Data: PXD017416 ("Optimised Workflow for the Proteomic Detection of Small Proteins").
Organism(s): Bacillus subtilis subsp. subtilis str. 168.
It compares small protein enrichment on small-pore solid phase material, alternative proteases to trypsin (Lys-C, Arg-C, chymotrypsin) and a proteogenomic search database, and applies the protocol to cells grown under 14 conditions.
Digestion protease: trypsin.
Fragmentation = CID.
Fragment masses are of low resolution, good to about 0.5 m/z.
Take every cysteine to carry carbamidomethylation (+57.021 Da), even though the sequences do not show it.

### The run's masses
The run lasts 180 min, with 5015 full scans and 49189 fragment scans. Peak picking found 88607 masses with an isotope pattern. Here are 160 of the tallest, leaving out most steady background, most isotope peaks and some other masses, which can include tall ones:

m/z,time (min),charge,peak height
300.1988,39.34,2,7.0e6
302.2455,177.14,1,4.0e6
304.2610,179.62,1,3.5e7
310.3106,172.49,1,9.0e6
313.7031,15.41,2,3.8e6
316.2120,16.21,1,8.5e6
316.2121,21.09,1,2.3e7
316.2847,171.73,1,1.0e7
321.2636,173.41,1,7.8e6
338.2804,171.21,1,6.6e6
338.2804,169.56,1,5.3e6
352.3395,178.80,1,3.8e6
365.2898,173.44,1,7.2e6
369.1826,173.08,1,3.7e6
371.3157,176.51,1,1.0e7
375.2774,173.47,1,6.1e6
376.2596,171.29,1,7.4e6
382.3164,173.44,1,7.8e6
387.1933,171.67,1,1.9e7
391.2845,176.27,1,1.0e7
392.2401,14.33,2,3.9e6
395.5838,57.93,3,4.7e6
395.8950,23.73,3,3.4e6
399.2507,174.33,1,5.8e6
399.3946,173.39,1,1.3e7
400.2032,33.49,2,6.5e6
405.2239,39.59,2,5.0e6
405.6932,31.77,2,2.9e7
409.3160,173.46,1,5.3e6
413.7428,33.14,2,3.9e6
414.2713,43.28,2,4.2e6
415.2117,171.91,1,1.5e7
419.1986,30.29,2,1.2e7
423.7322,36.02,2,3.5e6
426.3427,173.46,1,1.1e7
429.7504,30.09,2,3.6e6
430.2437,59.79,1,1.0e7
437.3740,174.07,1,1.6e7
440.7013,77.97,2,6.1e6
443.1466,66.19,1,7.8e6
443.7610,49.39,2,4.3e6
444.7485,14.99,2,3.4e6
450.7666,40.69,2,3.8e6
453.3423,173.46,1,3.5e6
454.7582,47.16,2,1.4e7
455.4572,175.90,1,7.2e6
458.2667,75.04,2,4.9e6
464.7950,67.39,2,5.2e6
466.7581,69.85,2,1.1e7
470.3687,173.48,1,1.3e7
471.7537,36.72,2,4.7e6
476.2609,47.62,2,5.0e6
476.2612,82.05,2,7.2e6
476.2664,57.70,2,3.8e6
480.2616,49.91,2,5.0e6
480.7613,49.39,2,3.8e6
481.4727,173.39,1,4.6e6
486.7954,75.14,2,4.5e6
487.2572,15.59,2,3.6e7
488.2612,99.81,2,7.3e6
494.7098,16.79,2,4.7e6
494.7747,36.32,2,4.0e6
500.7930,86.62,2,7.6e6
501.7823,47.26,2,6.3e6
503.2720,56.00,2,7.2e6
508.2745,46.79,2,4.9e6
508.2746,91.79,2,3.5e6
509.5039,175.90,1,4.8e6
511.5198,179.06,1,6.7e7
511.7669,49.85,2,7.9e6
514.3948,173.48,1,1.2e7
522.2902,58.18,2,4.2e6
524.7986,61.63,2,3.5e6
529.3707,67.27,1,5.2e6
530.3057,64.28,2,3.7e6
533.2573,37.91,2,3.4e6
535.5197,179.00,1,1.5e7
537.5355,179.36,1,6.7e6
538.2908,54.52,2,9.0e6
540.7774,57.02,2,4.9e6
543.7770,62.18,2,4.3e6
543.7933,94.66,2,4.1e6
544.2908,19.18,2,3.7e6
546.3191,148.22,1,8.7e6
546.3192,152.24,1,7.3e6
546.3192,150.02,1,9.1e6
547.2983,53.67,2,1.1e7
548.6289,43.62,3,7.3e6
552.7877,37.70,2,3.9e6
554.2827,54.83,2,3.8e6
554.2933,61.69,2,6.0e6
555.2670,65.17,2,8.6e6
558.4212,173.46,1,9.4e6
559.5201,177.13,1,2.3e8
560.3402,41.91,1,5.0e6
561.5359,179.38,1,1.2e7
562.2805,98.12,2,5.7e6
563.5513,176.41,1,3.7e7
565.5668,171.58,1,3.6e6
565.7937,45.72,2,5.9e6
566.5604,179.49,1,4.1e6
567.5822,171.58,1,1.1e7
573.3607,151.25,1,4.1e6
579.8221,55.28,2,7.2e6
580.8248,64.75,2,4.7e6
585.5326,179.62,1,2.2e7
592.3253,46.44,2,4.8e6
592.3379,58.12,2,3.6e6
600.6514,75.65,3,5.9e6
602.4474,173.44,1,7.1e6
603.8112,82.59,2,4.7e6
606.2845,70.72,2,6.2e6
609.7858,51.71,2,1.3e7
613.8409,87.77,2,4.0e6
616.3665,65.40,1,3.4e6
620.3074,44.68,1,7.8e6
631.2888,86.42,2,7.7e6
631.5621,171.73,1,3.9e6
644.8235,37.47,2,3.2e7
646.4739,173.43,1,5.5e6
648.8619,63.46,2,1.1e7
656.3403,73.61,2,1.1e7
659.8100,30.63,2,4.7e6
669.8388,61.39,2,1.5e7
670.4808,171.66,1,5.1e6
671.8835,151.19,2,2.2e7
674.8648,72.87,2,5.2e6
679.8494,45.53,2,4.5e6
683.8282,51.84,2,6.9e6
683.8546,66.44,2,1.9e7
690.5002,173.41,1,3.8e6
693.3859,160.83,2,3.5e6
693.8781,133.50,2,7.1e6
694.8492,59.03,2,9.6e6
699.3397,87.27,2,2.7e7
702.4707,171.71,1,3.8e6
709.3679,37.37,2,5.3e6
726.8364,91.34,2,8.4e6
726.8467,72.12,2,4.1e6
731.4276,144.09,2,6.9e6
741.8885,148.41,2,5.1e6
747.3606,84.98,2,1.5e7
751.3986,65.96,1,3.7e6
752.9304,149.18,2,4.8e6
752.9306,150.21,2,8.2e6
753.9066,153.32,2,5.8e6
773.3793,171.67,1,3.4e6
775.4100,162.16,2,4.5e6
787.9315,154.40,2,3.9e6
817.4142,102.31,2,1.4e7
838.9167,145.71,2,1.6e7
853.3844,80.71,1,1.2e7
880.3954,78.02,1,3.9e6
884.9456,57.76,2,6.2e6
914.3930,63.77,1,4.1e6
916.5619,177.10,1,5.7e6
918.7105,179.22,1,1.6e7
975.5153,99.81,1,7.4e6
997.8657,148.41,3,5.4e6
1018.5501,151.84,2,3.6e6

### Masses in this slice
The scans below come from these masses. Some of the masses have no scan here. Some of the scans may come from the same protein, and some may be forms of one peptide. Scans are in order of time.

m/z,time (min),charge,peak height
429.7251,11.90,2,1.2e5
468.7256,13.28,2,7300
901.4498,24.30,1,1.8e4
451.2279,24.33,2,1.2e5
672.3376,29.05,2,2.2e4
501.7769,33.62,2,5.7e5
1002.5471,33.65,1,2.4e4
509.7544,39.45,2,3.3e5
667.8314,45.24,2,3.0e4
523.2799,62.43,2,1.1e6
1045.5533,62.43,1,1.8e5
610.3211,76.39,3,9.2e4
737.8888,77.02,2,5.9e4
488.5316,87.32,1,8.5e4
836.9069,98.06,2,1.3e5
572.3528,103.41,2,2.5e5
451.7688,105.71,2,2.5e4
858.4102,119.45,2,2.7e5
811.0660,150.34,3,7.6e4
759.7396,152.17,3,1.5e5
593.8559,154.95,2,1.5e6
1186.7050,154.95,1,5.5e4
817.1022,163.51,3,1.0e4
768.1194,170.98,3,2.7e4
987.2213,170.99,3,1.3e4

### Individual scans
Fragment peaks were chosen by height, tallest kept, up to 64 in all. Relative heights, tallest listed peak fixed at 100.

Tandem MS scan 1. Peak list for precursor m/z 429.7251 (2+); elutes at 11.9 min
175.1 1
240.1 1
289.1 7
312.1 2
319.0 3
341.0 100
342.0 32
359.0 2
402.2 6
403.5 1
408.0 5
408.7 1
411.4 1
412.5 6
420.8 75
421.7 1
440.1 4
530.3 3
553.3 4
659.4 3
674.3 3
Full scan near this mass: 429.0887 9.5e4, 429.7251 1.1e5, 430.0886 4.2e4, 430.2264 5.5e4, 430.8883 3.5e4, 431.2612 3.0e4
Possible identities:
#1 QAEQLNR	very high
Ions assigned:
175.1,y(1)
289.1,y(2)
312.1,b(3)-NH3
402.2,y(3)
420.8,prec-H2O++
440.1,b(4)-NH3
530.3,y(4)
553.3,b(5)-NH3
659.4,y(5)

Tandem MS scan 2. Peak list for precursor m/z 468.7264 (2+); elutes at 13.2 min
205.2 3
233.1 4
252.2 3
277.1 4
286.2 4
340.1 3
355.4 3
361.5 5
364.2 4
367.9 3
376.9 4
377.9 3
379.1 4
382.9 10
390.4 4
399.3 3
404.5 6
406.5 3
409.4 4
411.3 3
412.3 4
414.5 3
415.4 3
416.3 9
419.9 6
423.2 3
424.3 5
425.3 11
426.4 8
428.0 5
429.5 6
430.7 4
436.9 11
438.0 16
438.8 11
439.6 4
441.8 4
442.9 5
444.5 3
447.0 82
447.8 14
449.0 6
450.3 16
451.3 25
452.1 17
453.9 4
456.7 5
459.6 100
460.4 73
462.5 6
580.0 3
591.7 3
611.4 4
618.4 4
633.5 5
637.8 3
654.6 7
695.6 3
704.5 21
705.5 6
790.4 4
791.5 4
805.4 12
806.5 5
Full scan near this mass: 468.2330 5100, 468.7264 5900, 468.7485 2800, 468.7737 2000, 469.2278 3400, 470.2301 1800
Possible identities:
#1 MTADAK(carb)EK	moderate
#2 MTADAKEK(carb)	very low
Ions assigned under the best match:
205.2,a(2)
233.1,b(2)
286.2,b(3)-H2O
447.0,y(3)
447.8,y(3) isotope
459.6,prec-H2O++
704.5,y(6)
705.5,y(6) isotope
790.4,b(7)
805.4,y(7)
806.5,y(7) isotope

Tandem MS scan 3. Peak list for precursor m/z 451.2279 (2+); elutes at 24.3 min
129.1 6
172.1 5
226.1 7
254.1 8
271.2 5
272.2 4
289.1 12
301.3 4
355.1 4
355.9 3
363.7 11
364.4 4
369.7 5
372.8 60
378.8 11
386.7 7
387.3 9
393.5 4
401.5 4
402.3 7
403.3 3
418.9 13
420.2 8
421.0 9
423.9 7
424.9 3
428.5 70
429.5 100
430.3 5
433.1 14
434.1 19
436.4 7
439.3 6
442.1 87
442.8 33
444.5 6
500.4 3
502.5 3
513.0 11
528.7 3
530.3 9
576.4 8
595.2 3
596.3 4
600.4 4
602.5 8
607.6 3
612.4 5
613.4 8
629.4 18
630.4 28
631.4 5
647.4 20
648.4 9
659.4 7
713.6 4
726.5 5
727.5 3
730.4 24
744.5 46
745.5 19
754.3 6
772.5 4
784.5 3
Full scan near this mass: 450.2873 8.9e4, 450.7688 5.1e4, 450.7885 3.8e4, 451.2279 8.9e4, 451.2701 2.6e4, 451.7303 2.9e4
Relative to scan 1, the neutral mass is about 43.01 Da heavier. Recurring here: that scan's y(2), y(3), y(4) and y(5).
Possible identities:
#1 (carb)-QAEQLNR	high
Ions assigned:
172.1,b(1)
226.1,b(2)-NH3
271.2,y(2)-H2O
289.1,y(2)
355.1,b(3)-NH3
402.3,y(3)
442.1,prec-H2O++
500.4,b(4)
530.3,y(4)
595.2,b(5)-H2O
596.3,b(5)-NH3
613.4,b(5)
659.4,y(5)
730.4,y(6)

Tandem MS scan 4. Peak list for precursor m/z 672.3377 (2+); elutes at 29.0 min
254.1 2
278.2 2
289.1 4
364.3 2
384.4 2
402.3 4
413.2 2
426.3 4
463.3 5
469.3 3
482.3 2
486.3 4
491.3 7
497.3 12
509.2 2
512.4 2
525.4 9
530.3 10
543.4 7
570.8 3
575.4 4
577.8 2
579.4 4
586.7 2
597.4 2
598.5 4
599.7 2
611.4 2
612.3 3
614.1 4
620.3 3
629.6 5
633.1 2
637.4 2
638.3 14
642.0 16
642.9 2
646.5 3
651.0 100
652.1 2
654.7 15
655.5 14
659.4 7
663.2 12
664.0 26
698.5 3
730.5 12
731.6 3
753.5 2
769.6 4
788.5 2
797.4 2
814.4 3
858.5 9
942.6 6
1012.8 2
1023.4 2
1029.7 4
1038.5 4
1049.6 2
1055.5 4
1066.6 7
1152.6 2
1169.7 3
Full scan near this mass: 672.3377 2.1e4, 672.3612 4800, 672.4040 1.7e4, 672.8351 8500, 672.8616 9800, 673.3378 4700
Relative to scan 3, this peptide measures about 442.22 Da heavier. The peaks in common include scan 3's y(2), y(3), y(4), y(5) and y(6). Shifted by that mass: that scan's b(4) to 942.6 (b(8) here), b(5) to 1055.5 (b(9) here).
Possible identities:
#1 DAQK(carb)QAEQLNR	moderate
#2 (carb)-DAQKQAEQLNR	very low
Ions assigned under the best match:
289.1,y(2)
384.4,y(3)-H2O
402.3,y(3)
469.3,b(4)-NH3
486.3,b(4)
512.4,y(4)-H2O
530.3,y(4)
579.4,y(9)++
597.4,b(5)-NH3
659.4,y(5)
663.2,prec-H2O++
730.5,y(6)
731.6,y(6) isotope
797.4,b(7)-NH3
814.4,b(7)
858.5,y(7)
942.6,b(8)
1029.7,y(8)
1038.5,b(9)-NH3
1055.5,b(9)
1152.6,b(10)-NH3
1169.7,b(10)

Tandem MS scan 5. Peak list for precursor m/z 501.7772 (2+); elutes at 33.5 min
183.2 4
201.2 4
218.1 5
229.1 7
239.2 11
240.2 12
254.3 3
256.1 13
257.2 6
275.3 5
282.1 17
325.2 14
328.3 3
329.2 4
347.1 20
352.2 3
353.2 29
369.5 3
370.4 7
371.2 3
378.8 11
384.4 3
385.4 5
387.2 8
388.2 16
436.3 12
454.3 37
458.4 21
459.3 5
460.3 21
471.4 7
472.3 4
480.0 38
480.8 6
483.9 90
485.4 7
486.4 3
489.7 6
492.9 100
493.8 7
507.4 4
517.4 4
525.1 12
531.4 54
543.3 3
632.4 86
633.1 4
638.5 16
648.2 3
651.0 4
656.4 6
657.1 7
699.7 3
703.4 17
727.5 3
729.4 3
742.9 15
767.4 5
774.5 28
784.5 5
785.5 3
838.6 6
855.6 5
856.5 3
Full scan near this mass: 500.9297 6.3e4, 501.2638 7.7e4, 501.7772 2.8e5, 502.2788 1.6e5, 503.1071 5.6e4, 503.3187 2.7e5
Possible identities:
#1 EVAATAIEAK	very high
Ions assigned:
229.1,b(2)
282.1,b(3)-H2O
329.2,y(3)-H2O
347.1,y(3)
352.2,y(7)++
353.2,b(4)-H2O
371.2,b(4)
378.8,y(8)-H2O++
454.3,b(5)-H2O
460.3,y(4)
472.3,b(5)
492.9,prec-H2O++
531.4,y(5)
543.3,b(6)
632.4,y(6)
656.4,b(7)
703.4,y(7)
767.4,b(8)-H2O
774.5,y(8)
855.6,y(9)-H2O

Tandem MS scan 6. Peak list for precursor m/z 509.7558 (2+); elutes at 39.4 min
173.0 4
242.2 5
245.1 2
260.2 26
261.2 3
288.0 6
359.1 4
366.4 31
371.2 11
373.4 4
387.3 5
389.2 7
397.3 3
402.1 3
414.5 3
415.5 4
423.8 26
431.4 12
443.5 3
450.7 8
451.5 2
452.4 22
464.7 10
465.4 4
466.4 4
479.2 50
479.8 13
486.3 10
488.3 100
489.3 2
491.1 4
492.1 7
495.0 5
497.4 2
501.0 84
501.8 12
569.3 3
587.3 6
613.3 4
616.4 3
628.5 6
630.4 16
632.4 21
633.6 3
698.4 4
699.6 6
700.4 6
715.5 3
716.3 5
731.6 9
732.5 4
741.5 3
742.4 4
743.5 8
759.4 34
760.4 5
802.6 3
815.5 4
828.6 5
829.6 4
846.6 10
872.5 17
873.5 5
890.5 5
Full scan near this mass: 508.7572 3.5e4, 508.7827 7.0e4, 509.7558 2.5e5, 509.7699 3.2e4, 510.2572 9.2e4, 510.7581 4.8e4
Possible identities:
#1 (carb)-EDVKDELK	high
Ions assigned:
173.0,b(1)
260.2,y(2) or a(2)
288.0,b(2)
366.4,y(6)++
371.2,y(3)-H2O or b(6)-H2O++
387.3,b(3)
389.2,y(3)
423.8,y(7)++
486.3,y(4)-H2O
497.4,b(4)-H2O
501.0,prec-H2O++
613.3,b(5)-NH3
630.4,b(5)
632.4,y(5)
633.6,y(5) isotope
731.6,y(6)
732.5,y(6) isotope
741.5,b(6)-H2O
742.4,b(6)-NH3
759.4,b(6)
760.4,b(6) isotope
828.6,y(7)-H2O
846.6,y(7)
872.5,b(7)
873.5,b(7) isotope

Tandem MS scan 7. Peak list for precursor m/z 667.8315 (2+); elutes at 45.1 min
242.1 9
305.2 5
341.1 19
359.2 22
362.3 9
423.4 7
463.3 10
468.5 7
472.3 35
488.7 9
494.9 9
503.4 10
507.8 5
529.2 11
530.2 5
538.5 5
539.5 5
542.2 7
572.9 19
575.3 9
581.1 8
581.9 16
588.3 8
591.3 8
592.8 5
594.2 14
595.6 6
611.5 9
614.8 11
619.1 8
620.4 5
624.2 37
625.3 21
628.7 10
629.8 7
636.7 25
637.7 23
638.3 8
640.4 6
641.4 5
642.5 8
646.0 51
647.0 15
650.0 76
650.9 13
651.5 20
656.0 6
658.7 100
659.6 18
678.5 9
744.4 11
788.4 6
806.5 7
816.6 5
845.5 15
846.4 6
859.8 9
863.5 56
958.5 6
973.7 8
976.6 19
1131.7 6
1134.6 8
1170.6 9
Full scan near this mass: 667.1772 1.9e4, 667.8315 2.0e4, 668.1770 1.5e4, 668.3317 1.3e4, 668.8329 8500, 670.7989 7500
Possible identities:
#1 (carb)-ESVIGQSQTGTGK	high
Ions assigned:
242.1,b(2)-H2O
305.2,y(3)
341.1,b(3)-H2O
359.2,b(3)
362.3,y(4)
463.3,y(5)
472.3,b(4)
488.7,y(10)++
529.2,b(5)
530.2,b(5) isotope
538.5,y(11)++
581.9,y(12)++
591.3,y(6)
640.4,b(6)-NH3
658.7,prec-H2O++
678.5,y(7)
744.4,b(7)
788.4,y(8)-H2O
806.5,y(8)
845.5,y(9)-H2O
863.5,y(9)
958.5,y(10)-H2O
976.6,y(10)
1131.7,b(11)
1170.6,b(12)-H2O

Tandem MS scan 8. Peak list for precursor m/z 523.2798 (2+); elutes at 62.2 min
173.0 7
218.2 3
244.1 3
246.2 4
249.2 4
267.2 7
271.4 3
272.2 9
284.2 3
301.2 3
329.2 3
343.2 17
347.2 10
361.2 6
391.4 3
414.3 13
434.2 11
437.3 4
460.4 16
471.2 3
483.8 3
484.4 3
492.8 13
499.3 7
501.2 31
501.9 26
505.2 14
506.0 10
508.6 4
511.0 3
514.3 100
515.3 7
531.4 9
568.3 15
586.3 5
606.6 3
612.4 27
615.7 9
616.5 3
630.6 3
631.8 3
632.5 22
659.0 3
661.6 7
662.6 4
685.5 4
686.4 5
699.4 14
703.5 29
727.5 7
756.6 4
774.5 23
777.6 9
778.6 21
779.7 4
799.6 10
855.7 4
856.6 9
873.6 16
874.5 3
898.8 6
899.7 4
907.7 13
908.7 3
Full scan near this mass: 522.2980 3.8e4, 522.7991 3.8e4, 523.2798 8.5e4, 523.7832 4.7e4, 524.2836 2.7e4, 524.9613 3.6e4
Relative to scan 5, this peptide measures about 43.01 Da heavier. The peaks in common include that scan's y(3), y(4), y(5), y(6), y(7) and y(8). Moved by the same mass: scan 5's b(2) to 272.2, b(4) to 414.3, b(6) to 586.3, b(7) to 699.4.
Possible identities:
#1 (carb)-EVAATAIEAK	high
Ions assigned:
218.2,y(2)
244.1,a(2)
272.2,b(2)
329.2,y(3)-H2O
343.2,b(3)
347.2,y(3)
414.3,b(4)
437.3,y(9)++
460.4,y(4)
514.3,prec-H2O++
531.4,y(5)
568.3,b(6)-H2O
586.3,b(6)
632.5,y(6)
685.5,y(7)-H2O
686.4,y(7)-NH3
699.4,b(7)
703.5,y(7)
756.6,y(8)-H2O
774.5,y(8)
856.6,y(9)-NH3
873.6,y(9)
874.5,y(9) isotope

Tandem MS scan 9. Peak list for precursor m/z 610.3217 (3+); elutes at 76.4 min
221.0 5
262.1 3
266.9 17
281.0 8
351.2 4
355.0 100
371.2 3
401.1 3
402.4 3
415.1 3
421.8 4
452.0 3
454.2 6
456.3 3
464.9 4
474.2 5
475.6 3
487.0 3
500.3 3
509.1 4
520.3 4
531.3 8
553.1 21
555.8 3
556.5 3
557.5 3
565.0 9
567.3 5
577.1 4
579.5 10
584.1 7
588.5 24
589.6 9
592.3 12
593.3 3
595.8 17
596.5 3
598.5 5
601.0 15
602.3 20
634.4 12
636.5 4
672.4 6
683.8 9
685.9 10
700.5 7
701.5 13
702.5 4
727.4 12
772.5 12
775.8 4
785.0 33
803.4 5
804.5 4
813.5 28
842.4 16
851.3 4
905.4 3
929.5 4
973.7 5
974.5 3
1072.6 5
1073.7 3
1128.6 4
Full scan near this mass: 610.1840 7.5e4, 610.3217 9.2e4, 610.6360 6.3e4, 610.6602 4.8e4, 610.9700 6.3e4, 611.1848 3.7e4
Possible identities:
#1 (carb)-ELRDDLGSQAVALRDK	moderate
Ions assigned:
262.1,y(2)
351.2,y(6)++
421.8,b(7)++
531.3,y(4)
553.1,y(15)+++
565.0,b(10)++
579.5,y(11)++
602.3,y(5)
672.4,b(5)
701.5,y(6)
702.5,y(6) isotope
772.5,y(7)
842.4,b(7)
929.5,b(8)
1128.6,b(10)

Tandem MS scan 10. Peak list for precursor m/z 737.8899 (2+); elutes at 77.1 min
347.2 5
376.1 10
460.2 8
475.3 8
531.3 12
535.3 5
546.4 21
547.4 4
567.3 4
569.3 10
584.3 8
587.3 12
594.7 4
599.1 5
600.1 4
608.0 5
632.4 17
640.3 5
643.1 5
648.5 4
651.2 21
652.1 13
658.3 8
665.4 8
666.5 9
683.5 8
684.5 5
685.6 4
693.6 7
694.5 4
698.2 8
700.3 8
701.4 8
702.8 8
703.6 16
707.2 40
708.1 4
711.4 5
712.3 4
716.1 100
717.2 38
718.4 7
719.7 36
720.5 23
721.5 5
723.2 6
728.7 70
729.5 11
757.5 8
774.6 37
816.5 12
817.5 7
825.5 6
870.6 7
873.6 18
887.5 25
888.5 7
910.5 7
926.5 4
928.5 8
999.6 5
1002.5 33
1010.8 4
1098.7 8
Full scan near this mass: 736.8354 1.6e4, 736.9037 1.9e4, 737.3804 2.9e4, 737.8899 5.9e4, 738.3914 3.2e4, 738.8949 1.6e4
Relative to scan 8, the neutral mass is about 429.22 Da heavier. Recurring here: scan 8's y(3), y(4), y(5), y(6), y(7), y(8) and y(9). Moved by the same mass: that scan's b(2) to 701.4 (b(6) here).
Possible identities:
#1 (carb)-ETAKEVAATAIEAK	moderate
#2 ETAK(carb)EVAATAIEAK	very low
Ions assigned under the best match:
347.2,y(3)
460.2,y(4)
531.3,y(5)
584.3,b(5)-H2O
632.4,y(6)
683.5,b(6)-H2O
701.4,b(6)
703.6,y(7)
728.7,prec-H2O++
757.5,y(8)-NH3
774.6,y(8)
825.5,b(8)-H2O
873.6,y(9)
926.5,b(9)-H2O
1002.5,y(10)

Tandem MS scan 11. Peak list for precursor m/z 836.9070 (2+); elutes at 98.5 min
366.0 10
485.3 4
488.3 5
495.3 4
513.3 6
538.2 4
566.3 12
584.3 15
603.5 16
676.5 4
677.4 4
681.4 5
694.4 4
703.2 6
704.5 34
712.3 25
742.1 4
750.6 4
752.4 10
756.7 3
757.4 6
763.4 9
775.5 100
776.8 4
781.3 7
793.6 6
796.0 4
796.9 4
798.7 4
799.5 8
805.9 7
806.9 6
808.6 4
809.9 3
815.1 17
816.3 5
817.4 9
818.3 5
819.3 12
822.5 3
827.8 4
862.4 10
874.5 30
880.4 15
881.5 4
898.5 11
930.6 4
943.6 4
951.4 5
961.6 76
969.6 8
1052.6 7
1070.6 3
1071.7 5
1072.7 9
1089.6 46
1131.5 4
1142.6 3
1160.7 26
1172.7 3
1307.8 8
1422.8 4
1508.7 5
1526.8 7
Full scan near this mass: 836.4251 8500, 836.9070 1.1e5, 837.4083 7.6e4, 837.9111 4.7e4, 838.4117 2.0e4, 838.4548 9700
Possible identities:
#1 SYDFAQSVATDEVLK	very high
Ions assigned:
366.0,b(3)
485.3,a(4)
488.3,y(4)
495.3,b(4)-H2O
513.3,b(4)
566.3,b(5)-H2O
584.3,b(5)
603.5,y(5)
694.4,b(6)-H2O
704.5,y(6)
712.3,b(6)
757.4,y(7)-H2O
775.5,y(7)
781.3,b(7)-H2O
793.6,y(14)++
799.5,b(7)
874.5,y(8)
880.4,b(8)-H2O
898.5,b(8)
943.6,y(9)-H2O
951.4,b(9)-H2O
961.6,y(9)
969.6,b(9)
1052.6,b(10)-H2O
1070.6,b(10)
1071.7,y(10)-H2O
1072.7,y(10)-NH3
1089.6,y(10)
1142.6,y(11)-H2O
1160.7,y(11)
1307.8,y(12)
1422.8,y(13)
1508.7,b(14)-H2O
1526.8,b(14)

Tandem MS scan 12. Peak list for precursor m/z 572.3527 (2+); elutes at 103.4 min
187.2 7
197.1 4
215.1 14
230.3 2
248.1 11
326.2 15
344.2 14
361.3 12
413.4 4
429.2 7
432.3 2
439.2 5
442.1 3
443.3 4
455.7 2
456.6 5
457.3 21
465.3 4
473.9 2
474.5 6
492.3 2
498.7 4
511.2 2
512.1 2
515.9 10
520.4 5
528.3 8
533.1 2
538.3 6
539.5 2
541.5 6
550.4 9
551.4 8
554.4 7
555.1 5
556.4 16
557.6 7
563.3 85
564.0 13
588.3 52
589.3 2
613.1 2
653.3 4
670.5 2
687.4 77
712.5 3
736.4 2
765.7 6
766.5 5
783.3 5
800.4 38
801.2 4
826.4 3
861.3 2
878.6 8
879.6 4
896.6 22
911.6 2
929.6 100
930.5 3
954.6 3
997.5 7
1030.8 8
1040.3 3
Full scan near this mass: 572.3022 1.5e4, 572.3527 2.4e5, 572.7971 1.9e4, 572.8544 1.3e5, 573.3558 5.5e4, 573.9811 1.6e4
Possible identities:
#1 LTELVNILTK	very high
Ions assigned:
187.2,a(2)
197.1,b(2)-H2O
215.1,b(2)
230.3,y(2)-H2O
248.1,y(2)
326.2,b(3)-H2O
344.2,b(3)
361.3,y(3)
429.2,a(4)
439.2,b(4)-H2O
457.3,b(4)
465.3,y(8)++
474.5,y(4)
515.9,y(9)++
538.3,b(5)-H2O
556.4,b(5)
557.6,b(5) isotope
563.3,prec-H2O++
588.3,y(5)
589.3,y(5) isotope
653.3,b(6)-NH3
687.4,y(6)
800.4,y(7)
878.6,b(8)-H2O
896.6,b(8)
911.6,y(8)-H2O
929.6,y(8)
930.5,y(8) isotope
997.5,b(9)
1030.8,y(9)

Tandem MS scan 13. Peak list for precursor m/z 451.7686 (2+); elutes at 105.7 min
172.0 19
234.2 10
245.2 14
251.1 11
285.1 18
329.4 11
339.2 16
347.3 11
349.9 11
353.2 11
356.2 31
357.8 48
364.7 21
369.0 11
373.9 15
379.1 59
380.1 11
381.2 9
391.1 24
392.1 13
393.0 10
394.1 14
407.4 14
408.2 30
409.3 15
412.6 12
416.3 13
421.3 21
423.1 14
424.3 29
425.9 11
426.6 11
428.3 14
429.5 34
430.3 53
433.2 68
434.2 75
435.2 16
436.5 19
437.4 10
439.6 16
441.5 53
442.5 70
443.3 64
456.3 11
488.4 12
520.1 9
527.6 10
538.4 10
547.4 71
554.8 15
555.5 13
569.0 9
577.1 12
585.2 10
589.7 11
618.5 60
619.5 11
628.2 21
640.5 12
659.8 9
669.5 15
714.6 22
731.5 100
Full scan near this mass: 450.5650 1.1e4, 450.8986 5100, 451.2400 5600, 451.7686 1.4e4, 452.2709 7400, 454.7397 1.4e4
Possible identities:
#1 (carb)-QLASLLSK	high
Ions assigned:
172.0,b(1)
234.2,y(2)
285.1,b(2)
339.2,b(3)-NH3
347.3,y(3)
356.2,b(3)
442.5,prec-H2O++
547.4,y(5)
618.5,y(6)
619.5,y(6) isotope
731.5,y(7)

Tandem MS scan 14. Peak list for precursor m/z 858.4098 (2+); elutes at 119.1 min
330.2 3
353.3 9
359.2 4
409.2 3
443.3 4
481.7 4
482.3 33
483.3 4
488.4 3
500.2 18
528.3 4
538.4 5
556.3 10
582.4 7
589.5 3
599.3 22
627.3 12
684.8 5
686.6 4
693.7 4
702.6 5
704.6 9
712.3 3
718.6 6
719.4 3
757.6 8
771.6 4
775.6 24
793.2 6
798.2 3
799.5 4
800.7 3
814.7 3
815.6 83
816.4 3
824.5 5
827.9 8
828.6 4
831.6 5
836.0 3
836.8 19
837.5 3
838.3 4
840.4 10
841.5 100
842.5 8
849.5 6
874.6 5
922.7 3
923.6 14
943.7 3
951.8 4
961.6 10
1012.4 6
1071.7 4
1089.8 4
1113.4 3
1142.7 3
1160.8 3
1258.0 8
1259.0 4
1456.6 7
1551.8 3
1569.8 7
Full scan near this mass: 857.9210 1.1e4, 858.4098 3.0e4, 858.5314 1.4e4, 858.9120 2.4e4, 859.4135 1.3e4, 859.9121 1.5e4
Against scan 11, the neutral mass is about 43.01 Da heavier. Recurring here: that scan's y(4), y(6), y(7), y(8), y(9), y(10) and y(11). Moved by the same mass: that scan's b(3) to 409.2, b(4) to 556.3, b(5) to 627.3, b(9) to 1012.4, b(14) to 1569.8.
Possible identities:
#1 (carb)-SYDFAQSVATDEVLK	high
Ions assigned:
359.2,y(3)
409.2,b(3)
488.4,y(4)
528.3,a(4)
538.4,b(4)-H2O
556.3,b(4)
599.3,a(5)
627.3,b(5)
686.6,y(6)-H2O
704.6,y(6)
757.6,y(7)-H2O
775.6,y(7)
824.5,b(7)-H2O
849.5,prec-H2O++
874.6,y(8)
923.6,b(8)-H2O
943.7,y(9)-H2O
961.6,y(9)
1012.4,b(9)
1071.7,y(10)-H2O
1089.8,y(10)
1142.7,y(11)-H2O
1160.8,y(11)
1456.6,b(13)
1551.8,b(14)-H2O
1569.8,b(14)

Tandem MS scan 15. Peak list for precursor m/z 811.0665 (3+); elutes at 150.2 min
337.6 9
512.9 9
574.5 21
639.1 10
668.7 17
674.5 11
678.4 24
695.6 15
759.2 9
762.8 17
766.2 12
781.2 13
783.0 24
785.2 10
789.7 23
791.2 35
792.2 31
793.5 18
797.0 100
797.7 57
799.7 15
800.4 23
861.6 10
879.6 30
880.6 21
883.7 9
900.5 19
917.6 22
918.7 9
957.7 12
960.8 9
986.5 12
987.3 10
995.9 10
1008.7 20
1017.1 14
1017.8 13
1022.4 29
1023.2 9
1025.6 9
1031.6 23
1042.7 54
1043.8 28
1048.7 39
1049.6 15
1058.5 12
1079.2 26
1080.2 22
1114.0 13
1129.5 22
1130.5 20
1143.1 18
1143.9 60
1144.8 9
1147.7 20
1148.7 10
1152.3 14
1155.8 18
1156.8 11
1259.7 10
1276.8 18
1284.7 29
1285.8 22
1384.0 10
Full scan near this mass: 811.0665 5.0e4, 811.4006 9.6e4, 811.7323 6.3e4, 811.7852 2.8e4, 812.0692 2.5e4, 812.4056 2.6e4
Possible identities:
#1 (carb)-LFRFANSYLEVMNERENQK	high
Ions assigned:
574.5,y(9)++
639.1,y(10)++ or b(15)+++
674.5,y(5)
695.6,y(11)++
879.6,b(7) or b(14)++
900.5,y(7)-NH3
917.6,y(7)
918.7,y(7) isotope
957.7,b(15)++
986.5,y(16)++
1022.4,b(16)++
1025.6,b(8)-NH3
1031.6,y(8)-NH3
1042.7,b(8)
1043.8,b(8) isotope
1048.7,y(8)
1049.6,y(8) isotope
1079.2,b(17)++
1143.1,b(18)++
1147.7,y(9)
1148.7,y(9) isotope
1155.8,b(9)
1156.8,b(9) isotope
1259.7,y(10)-NH3
1276.8,y(10)
1284.7,b(10)
1285.8,b(10) isotope
1384.0,b(11)

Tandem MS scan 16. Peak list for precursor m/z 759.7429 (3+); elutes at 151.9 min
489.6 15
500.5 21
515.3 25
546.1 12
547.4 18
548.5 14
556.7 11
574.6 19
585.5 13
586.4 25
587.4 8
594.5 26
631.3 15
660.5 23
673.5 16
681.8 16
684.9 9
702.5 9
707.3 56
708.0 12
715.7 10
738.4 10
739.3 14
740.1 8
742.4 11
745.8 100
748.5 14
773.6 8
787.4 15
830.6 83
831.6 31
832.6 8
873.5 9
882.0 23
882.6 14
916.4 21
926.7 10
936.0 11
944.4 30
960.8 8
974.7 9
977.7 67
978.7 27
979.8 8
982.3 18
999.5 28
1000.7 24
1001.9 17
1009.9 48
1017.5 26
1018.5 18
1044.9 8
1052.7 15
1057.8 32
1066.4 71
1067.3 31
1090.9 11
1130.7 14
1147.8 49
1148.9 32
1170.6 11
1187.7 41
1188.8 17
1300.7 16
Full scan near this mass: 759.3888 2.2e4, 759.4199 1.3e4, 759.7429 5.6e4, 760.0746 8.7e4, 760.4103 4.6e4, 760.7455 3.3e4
Possible identities:
#1 (carb)-DRAEASNETIGLFGLLRMLK	moderate
Ions assigned:
489.6,y(8)++
515.3,b(4)
546.1,y(9)++
547.4,y(4)
574.6,y(10)++
586.4,b(5)
587.4,b(5) isotope
594.5,b(11)++
660.5,y(5)
681.8,y(12)++
707.3,y(19)+++
745.8,y(13)++
773.6,y(6)
787.4,b(7)
830.6,y(7)
831.6,y(7) isotope
882.0,y(16)++
916.4,b(8)
944.4,b(17)++
977.7,y(8)
978.7,y(8) isotope
982.3,y(18)++
999.5,b(9)-H2O
1009.9,b(18)++
1017.5,b(9)
1018.5,b(9) isotope
1066.4,b(19)++
1147.8,y(10)
1148.9,y(10) isotope
1187.7,b(11)
1188.8,b(11) isotope
1300.7,b(12)

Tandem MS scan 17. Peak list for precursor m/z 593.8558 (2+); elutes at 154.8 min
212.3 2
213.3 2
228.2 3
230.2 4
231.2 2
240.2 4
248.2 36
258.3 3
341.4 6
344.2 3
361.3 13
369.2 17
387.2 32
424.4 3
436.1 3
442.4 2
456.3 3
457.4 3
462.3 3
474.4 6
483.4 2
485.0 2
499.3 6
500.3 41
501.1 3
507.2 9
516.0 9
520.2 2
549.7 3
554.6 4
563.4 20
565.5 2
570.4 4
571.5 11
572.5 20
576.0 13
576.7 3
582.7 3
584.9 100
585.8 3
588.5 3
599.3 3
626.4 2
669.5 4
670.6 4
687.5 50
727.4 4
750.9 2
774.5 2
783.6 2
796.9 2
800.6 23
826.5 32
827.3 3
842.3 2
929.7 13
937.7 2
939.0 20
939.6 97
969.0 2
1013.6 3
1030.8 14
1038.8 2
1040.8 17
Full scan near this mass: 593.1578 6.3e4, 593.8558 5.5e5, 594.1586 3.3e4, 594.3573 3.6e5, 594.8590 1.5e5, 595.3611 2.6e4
Compared with scan 12, the neutral mass is about 43.01 Da heavier. The peaks in common include scan 12's y(3), y(4), y(5), y(6), y(7), y(8), y(9) and y(9)++. Shifted by that mass: that scan's b(2) to 258.3, b(3) to 387.2, b(4) to 500.3, b(5) to 599.3, b(8) to 939.6.
Possible identities:
#1 (carb)-LTELVNILTK	high
Ions assigned:
240.2,b(2)-H2O
248.2,y(2)
258.3,b(2)
361.3,y(3)
369.2,b(3)-H2O
387.2,b(3)
457.4,y(4)-NH3
474.4,y(4)
500.3,b(4)
501.1,b(4) isotope
516.0,y(9)++
570.4,y(5)-H2O
571.5,y(5)-NH3 or a(5)
584.9,prec-H2O++
588.5,y(5)
599.3,b(5)
669.5,y(6)-H2O
687.5,y(6)
783.6,y(7)-NH3
800.6,y(7)
826.5,b(7)
929.7,y(8)
939.6,b(8)
1013.6,y(9)-NH3
1030.8,y(9)
1040.8,b(9)

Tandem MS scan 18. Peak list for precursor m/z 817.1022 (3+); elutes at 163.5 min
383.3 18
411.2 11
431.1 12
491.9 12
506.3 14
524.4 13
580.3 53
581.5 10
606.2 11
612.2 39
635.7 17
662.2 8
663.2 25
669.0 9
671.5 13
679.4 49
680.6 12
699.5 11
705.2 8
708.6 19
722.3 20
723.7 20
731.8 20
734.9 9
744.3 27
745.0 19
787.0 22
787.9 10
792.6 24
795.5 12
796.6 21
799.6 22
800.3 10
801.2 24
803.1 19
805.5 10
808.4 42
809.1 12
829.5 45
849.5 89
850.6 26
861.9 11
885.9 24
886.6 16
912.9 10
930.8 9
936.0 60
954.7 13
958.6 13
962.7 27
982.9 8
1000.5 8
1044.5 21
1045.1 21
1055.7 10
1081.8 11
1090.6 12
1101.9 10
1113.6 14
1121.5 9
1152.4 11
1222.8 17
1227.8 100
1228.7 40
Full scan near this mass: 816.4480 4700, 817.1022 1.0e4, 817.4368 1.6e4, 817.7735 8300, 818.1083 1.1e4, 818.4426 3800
Possible identities:
#1 (carb)-LLFDIMSHLNPYLGIVFANTK	moderate
Ions assigned:
580.3,y(5)
581.5,y(5) isotope
612.2,y(11)++
663.2,b(11)++
669.0,y(12)++
679.4,y(6)
680.6,y(6) isotope
792.6,y(7)
801.2,b(13)++
829.5,b(14)++
849.5,y(8)
850.6,y(8) isotope
885.9,b(15)++
936.0,b(16)++
962.7,y(9)
1000.5,b(8)
1090.6,y(19)++
1101.9,b(19)++
1113.6,b(9)
1152.4,b(20)++
1222.8,y(11)
1227.8,b(10)
1228.7,b(10) isotope

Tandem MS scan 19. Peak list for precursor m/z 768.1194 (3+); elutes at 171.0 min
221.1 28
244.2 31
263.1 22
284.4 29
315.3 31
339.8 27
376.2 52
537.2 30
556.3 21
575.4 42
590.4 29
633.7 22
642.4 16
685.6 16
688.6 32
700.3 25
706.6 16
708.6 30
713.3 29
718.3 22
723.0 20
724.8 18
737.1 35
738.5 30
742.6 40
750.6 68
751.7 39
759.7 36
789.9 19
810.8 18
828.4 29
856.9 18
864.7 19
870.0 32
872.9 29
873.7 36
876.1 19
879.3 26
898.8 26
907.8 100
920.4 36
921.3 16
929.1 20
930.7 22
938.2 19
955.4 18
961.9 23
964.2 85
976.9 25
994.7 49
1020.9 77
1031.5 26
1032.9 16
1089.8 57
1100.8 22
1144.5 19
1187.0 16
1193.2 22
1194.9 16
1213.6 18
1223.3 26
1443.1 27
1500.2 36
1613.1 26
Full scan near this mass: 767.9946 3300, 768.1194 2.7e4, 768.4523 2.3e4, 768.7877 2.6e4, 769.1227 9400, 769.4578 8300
Possible identities:
#1 DFLIGTLIGGIIGATTALFLAPK	very high
Ions assigned:
244.2,y(2)
263.1,b(2)
315.3,y(3)
376.2,b(3)
575.4,y(5)
688.6,y(6)
706.6,y(15)-H2O++
713.3,b(15)-H2O++
742.6,b(7)-H2O or y(7)-NH3
759.7,y(7)
828.4,y(17)++
864.7,b(18)++
873.7,b(8)
879.3,y(18)++
898.8,y(19)-H2O++
907.8,y(19)++
929.1,b(19)-H2O++
930.7,b(9)
938.2,b(19)++
955.4,y(20)-H2O++
961.9,y(9)
964.2,y(20)++
994.7,b(20)++
1020.9,y(21)++
1032.9,y(10)
1089.8,y(11)
1100.8,b(11)
1213.6,b(12)
1443.1,b(15)

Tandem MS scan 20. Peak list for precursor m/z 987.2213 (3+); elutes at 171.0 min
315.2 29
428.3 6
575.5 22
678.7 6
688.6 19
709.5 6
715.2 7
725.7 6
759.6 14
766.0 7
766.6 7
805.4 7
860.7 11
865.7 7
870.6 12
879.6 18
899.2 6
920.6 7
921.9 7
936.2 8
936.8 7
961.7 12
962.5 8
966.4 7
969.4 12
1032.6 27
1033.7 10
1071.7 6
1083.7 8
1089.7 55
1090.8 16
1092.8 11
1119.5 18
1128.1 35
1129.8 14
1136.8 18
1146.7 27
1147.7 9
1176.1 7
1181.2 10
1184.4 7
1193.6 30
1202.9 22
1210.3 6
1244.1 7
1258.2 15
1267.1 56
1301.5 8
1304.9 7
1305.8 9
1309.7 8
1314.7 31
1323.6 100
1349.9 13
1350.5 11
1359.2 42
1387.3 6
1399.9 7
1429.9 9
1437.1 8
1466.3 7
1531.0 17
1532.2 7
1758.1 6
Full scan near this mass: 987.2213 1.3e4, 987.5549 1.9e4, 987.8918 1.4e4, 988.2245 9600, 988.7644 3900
Possible identities:
#1 (carb)-DGINSKDFLIGTLIGGIIGATTALFLAPK	very low
#2 DGINSK(carb)DFLIGTLIGGIIGATTALFLAPK	very low
Ions assigned under the best match:
315.2,y(3)
428.3,y(4)
575.5,y(5)
688.6,y(6)
709.5,b(13)++
759.6,y(7)
766.0,b(14)++
860.7,y(8)
920.6,b(8)
936.2,b(18)++
961.7,y(9)
1032.6,y(10)
1071.7,y(11)-H2O
1089.7,y(11)
1090.8,y(11) isotope
1128.1,b(23)-H2O++ or b(23)-NH3++
1136.8,b(23)++
1146.7,b(10)
1147.7,b(10) isotope
1184.4,b(24)-H2O++
1193.6,b(24)++
1202.9,y(12)
1267.1,b(25)++
1304.9,b(12)
1314.7,b(26)-H2O++ or b(26)-NH3++
1323.6,b(26)++
1349.9,b(27)-H2O++
1359.2,b(27)++
1399.9,b(13)-H2O
1429.9,y(15)
1531.0,b(14)
1758.1,b(17)

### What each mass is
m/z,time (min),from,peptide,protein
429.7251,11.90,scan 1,QAEQLNR,ytxH
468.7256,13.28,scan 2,MTADAK(carb)EK (site uncertain),ytxH
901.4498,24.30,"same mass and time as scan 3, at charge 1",(carb)-QAEQLNR,ytxH
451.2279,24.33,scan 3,(carb)-QAEQLNR,ytxH
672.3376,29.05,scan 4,DAQK(carb)QAEQLNR (site uncertain),ytxH
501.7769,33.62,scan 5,EVAATAIEAK,yjlC
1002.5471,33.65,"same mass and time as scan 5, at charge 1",EVAATAIEAK,yjlC
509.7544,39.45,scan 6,(carb)-EDVKDELK,ytxH
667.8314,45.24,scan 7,(carb)-ESVIGQSQTGTGK,cshB
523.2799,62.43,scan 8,(carb)-EVAATAIEAK,yjlC
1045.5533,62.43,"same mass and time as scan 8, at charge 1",(carb)-EVAATAIEAK,yjlC
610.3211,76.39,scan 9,(carb)-ELRDDLGSQAVALRDK (uncertain),"ytxH, if the peptide is right"
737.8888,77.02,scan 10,(carb)-ETAKEVAATAIEAK (site uncertain),yjlC
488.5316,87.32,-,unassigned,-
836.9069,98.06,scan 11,SYDFAQSVATDEVLK,yjlC
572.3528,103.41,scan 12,LTELVNILTK,yjlC
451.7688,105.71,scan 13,(carb)-QLASLLSK,yhfP
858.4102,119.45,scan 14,(carb)-SYDFAQSVATDEVLK,yjlC
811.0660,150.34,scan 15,(carb)-LFRFANSYLEVMNERENQK,yjlC
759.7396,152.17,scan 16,(carb)-DRAEASNETIGLFGLLRMLK (uncertain),"yjlC, if the peptide is right"
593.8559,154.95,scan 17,(carb)-LTELVNILTK,yjlC
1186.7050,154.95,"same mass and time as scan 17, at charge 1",(carb)-LTELVNILTK,yjlC
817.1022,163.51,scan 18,(carb)-LLFDIMSHLNPYLGIVFANTK (uncertain),"cshB, if the peptide is right"
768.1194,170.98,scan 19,DFLIGTLIGGIIGATTALFLAPK,ytxH
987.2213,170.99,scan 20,(carb)-DGINSKDFLIGTLIGGIIGATTALFLAPK (only a guess),"ytxH, if the peptide is right"

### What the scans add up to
- Scans 1, 2, 3, 4, 6 and 19: 5 peptides of Uncharacterized protein YtxH (ytxH, P40780). These scans cover residues 10-32, 55-62 and 133-151 of its 151 residues. Scans 9 and 20 may belong here too.
- Scans 5, 8, 10, 11, 12, 14, 15 and 17: 5 peptides of Uncharacterized protein YjlC (yjlC, O34633). These scans cover residues 42-66, 82-95 and 122-140 of its 140 residues. Scan 16 may belong here too.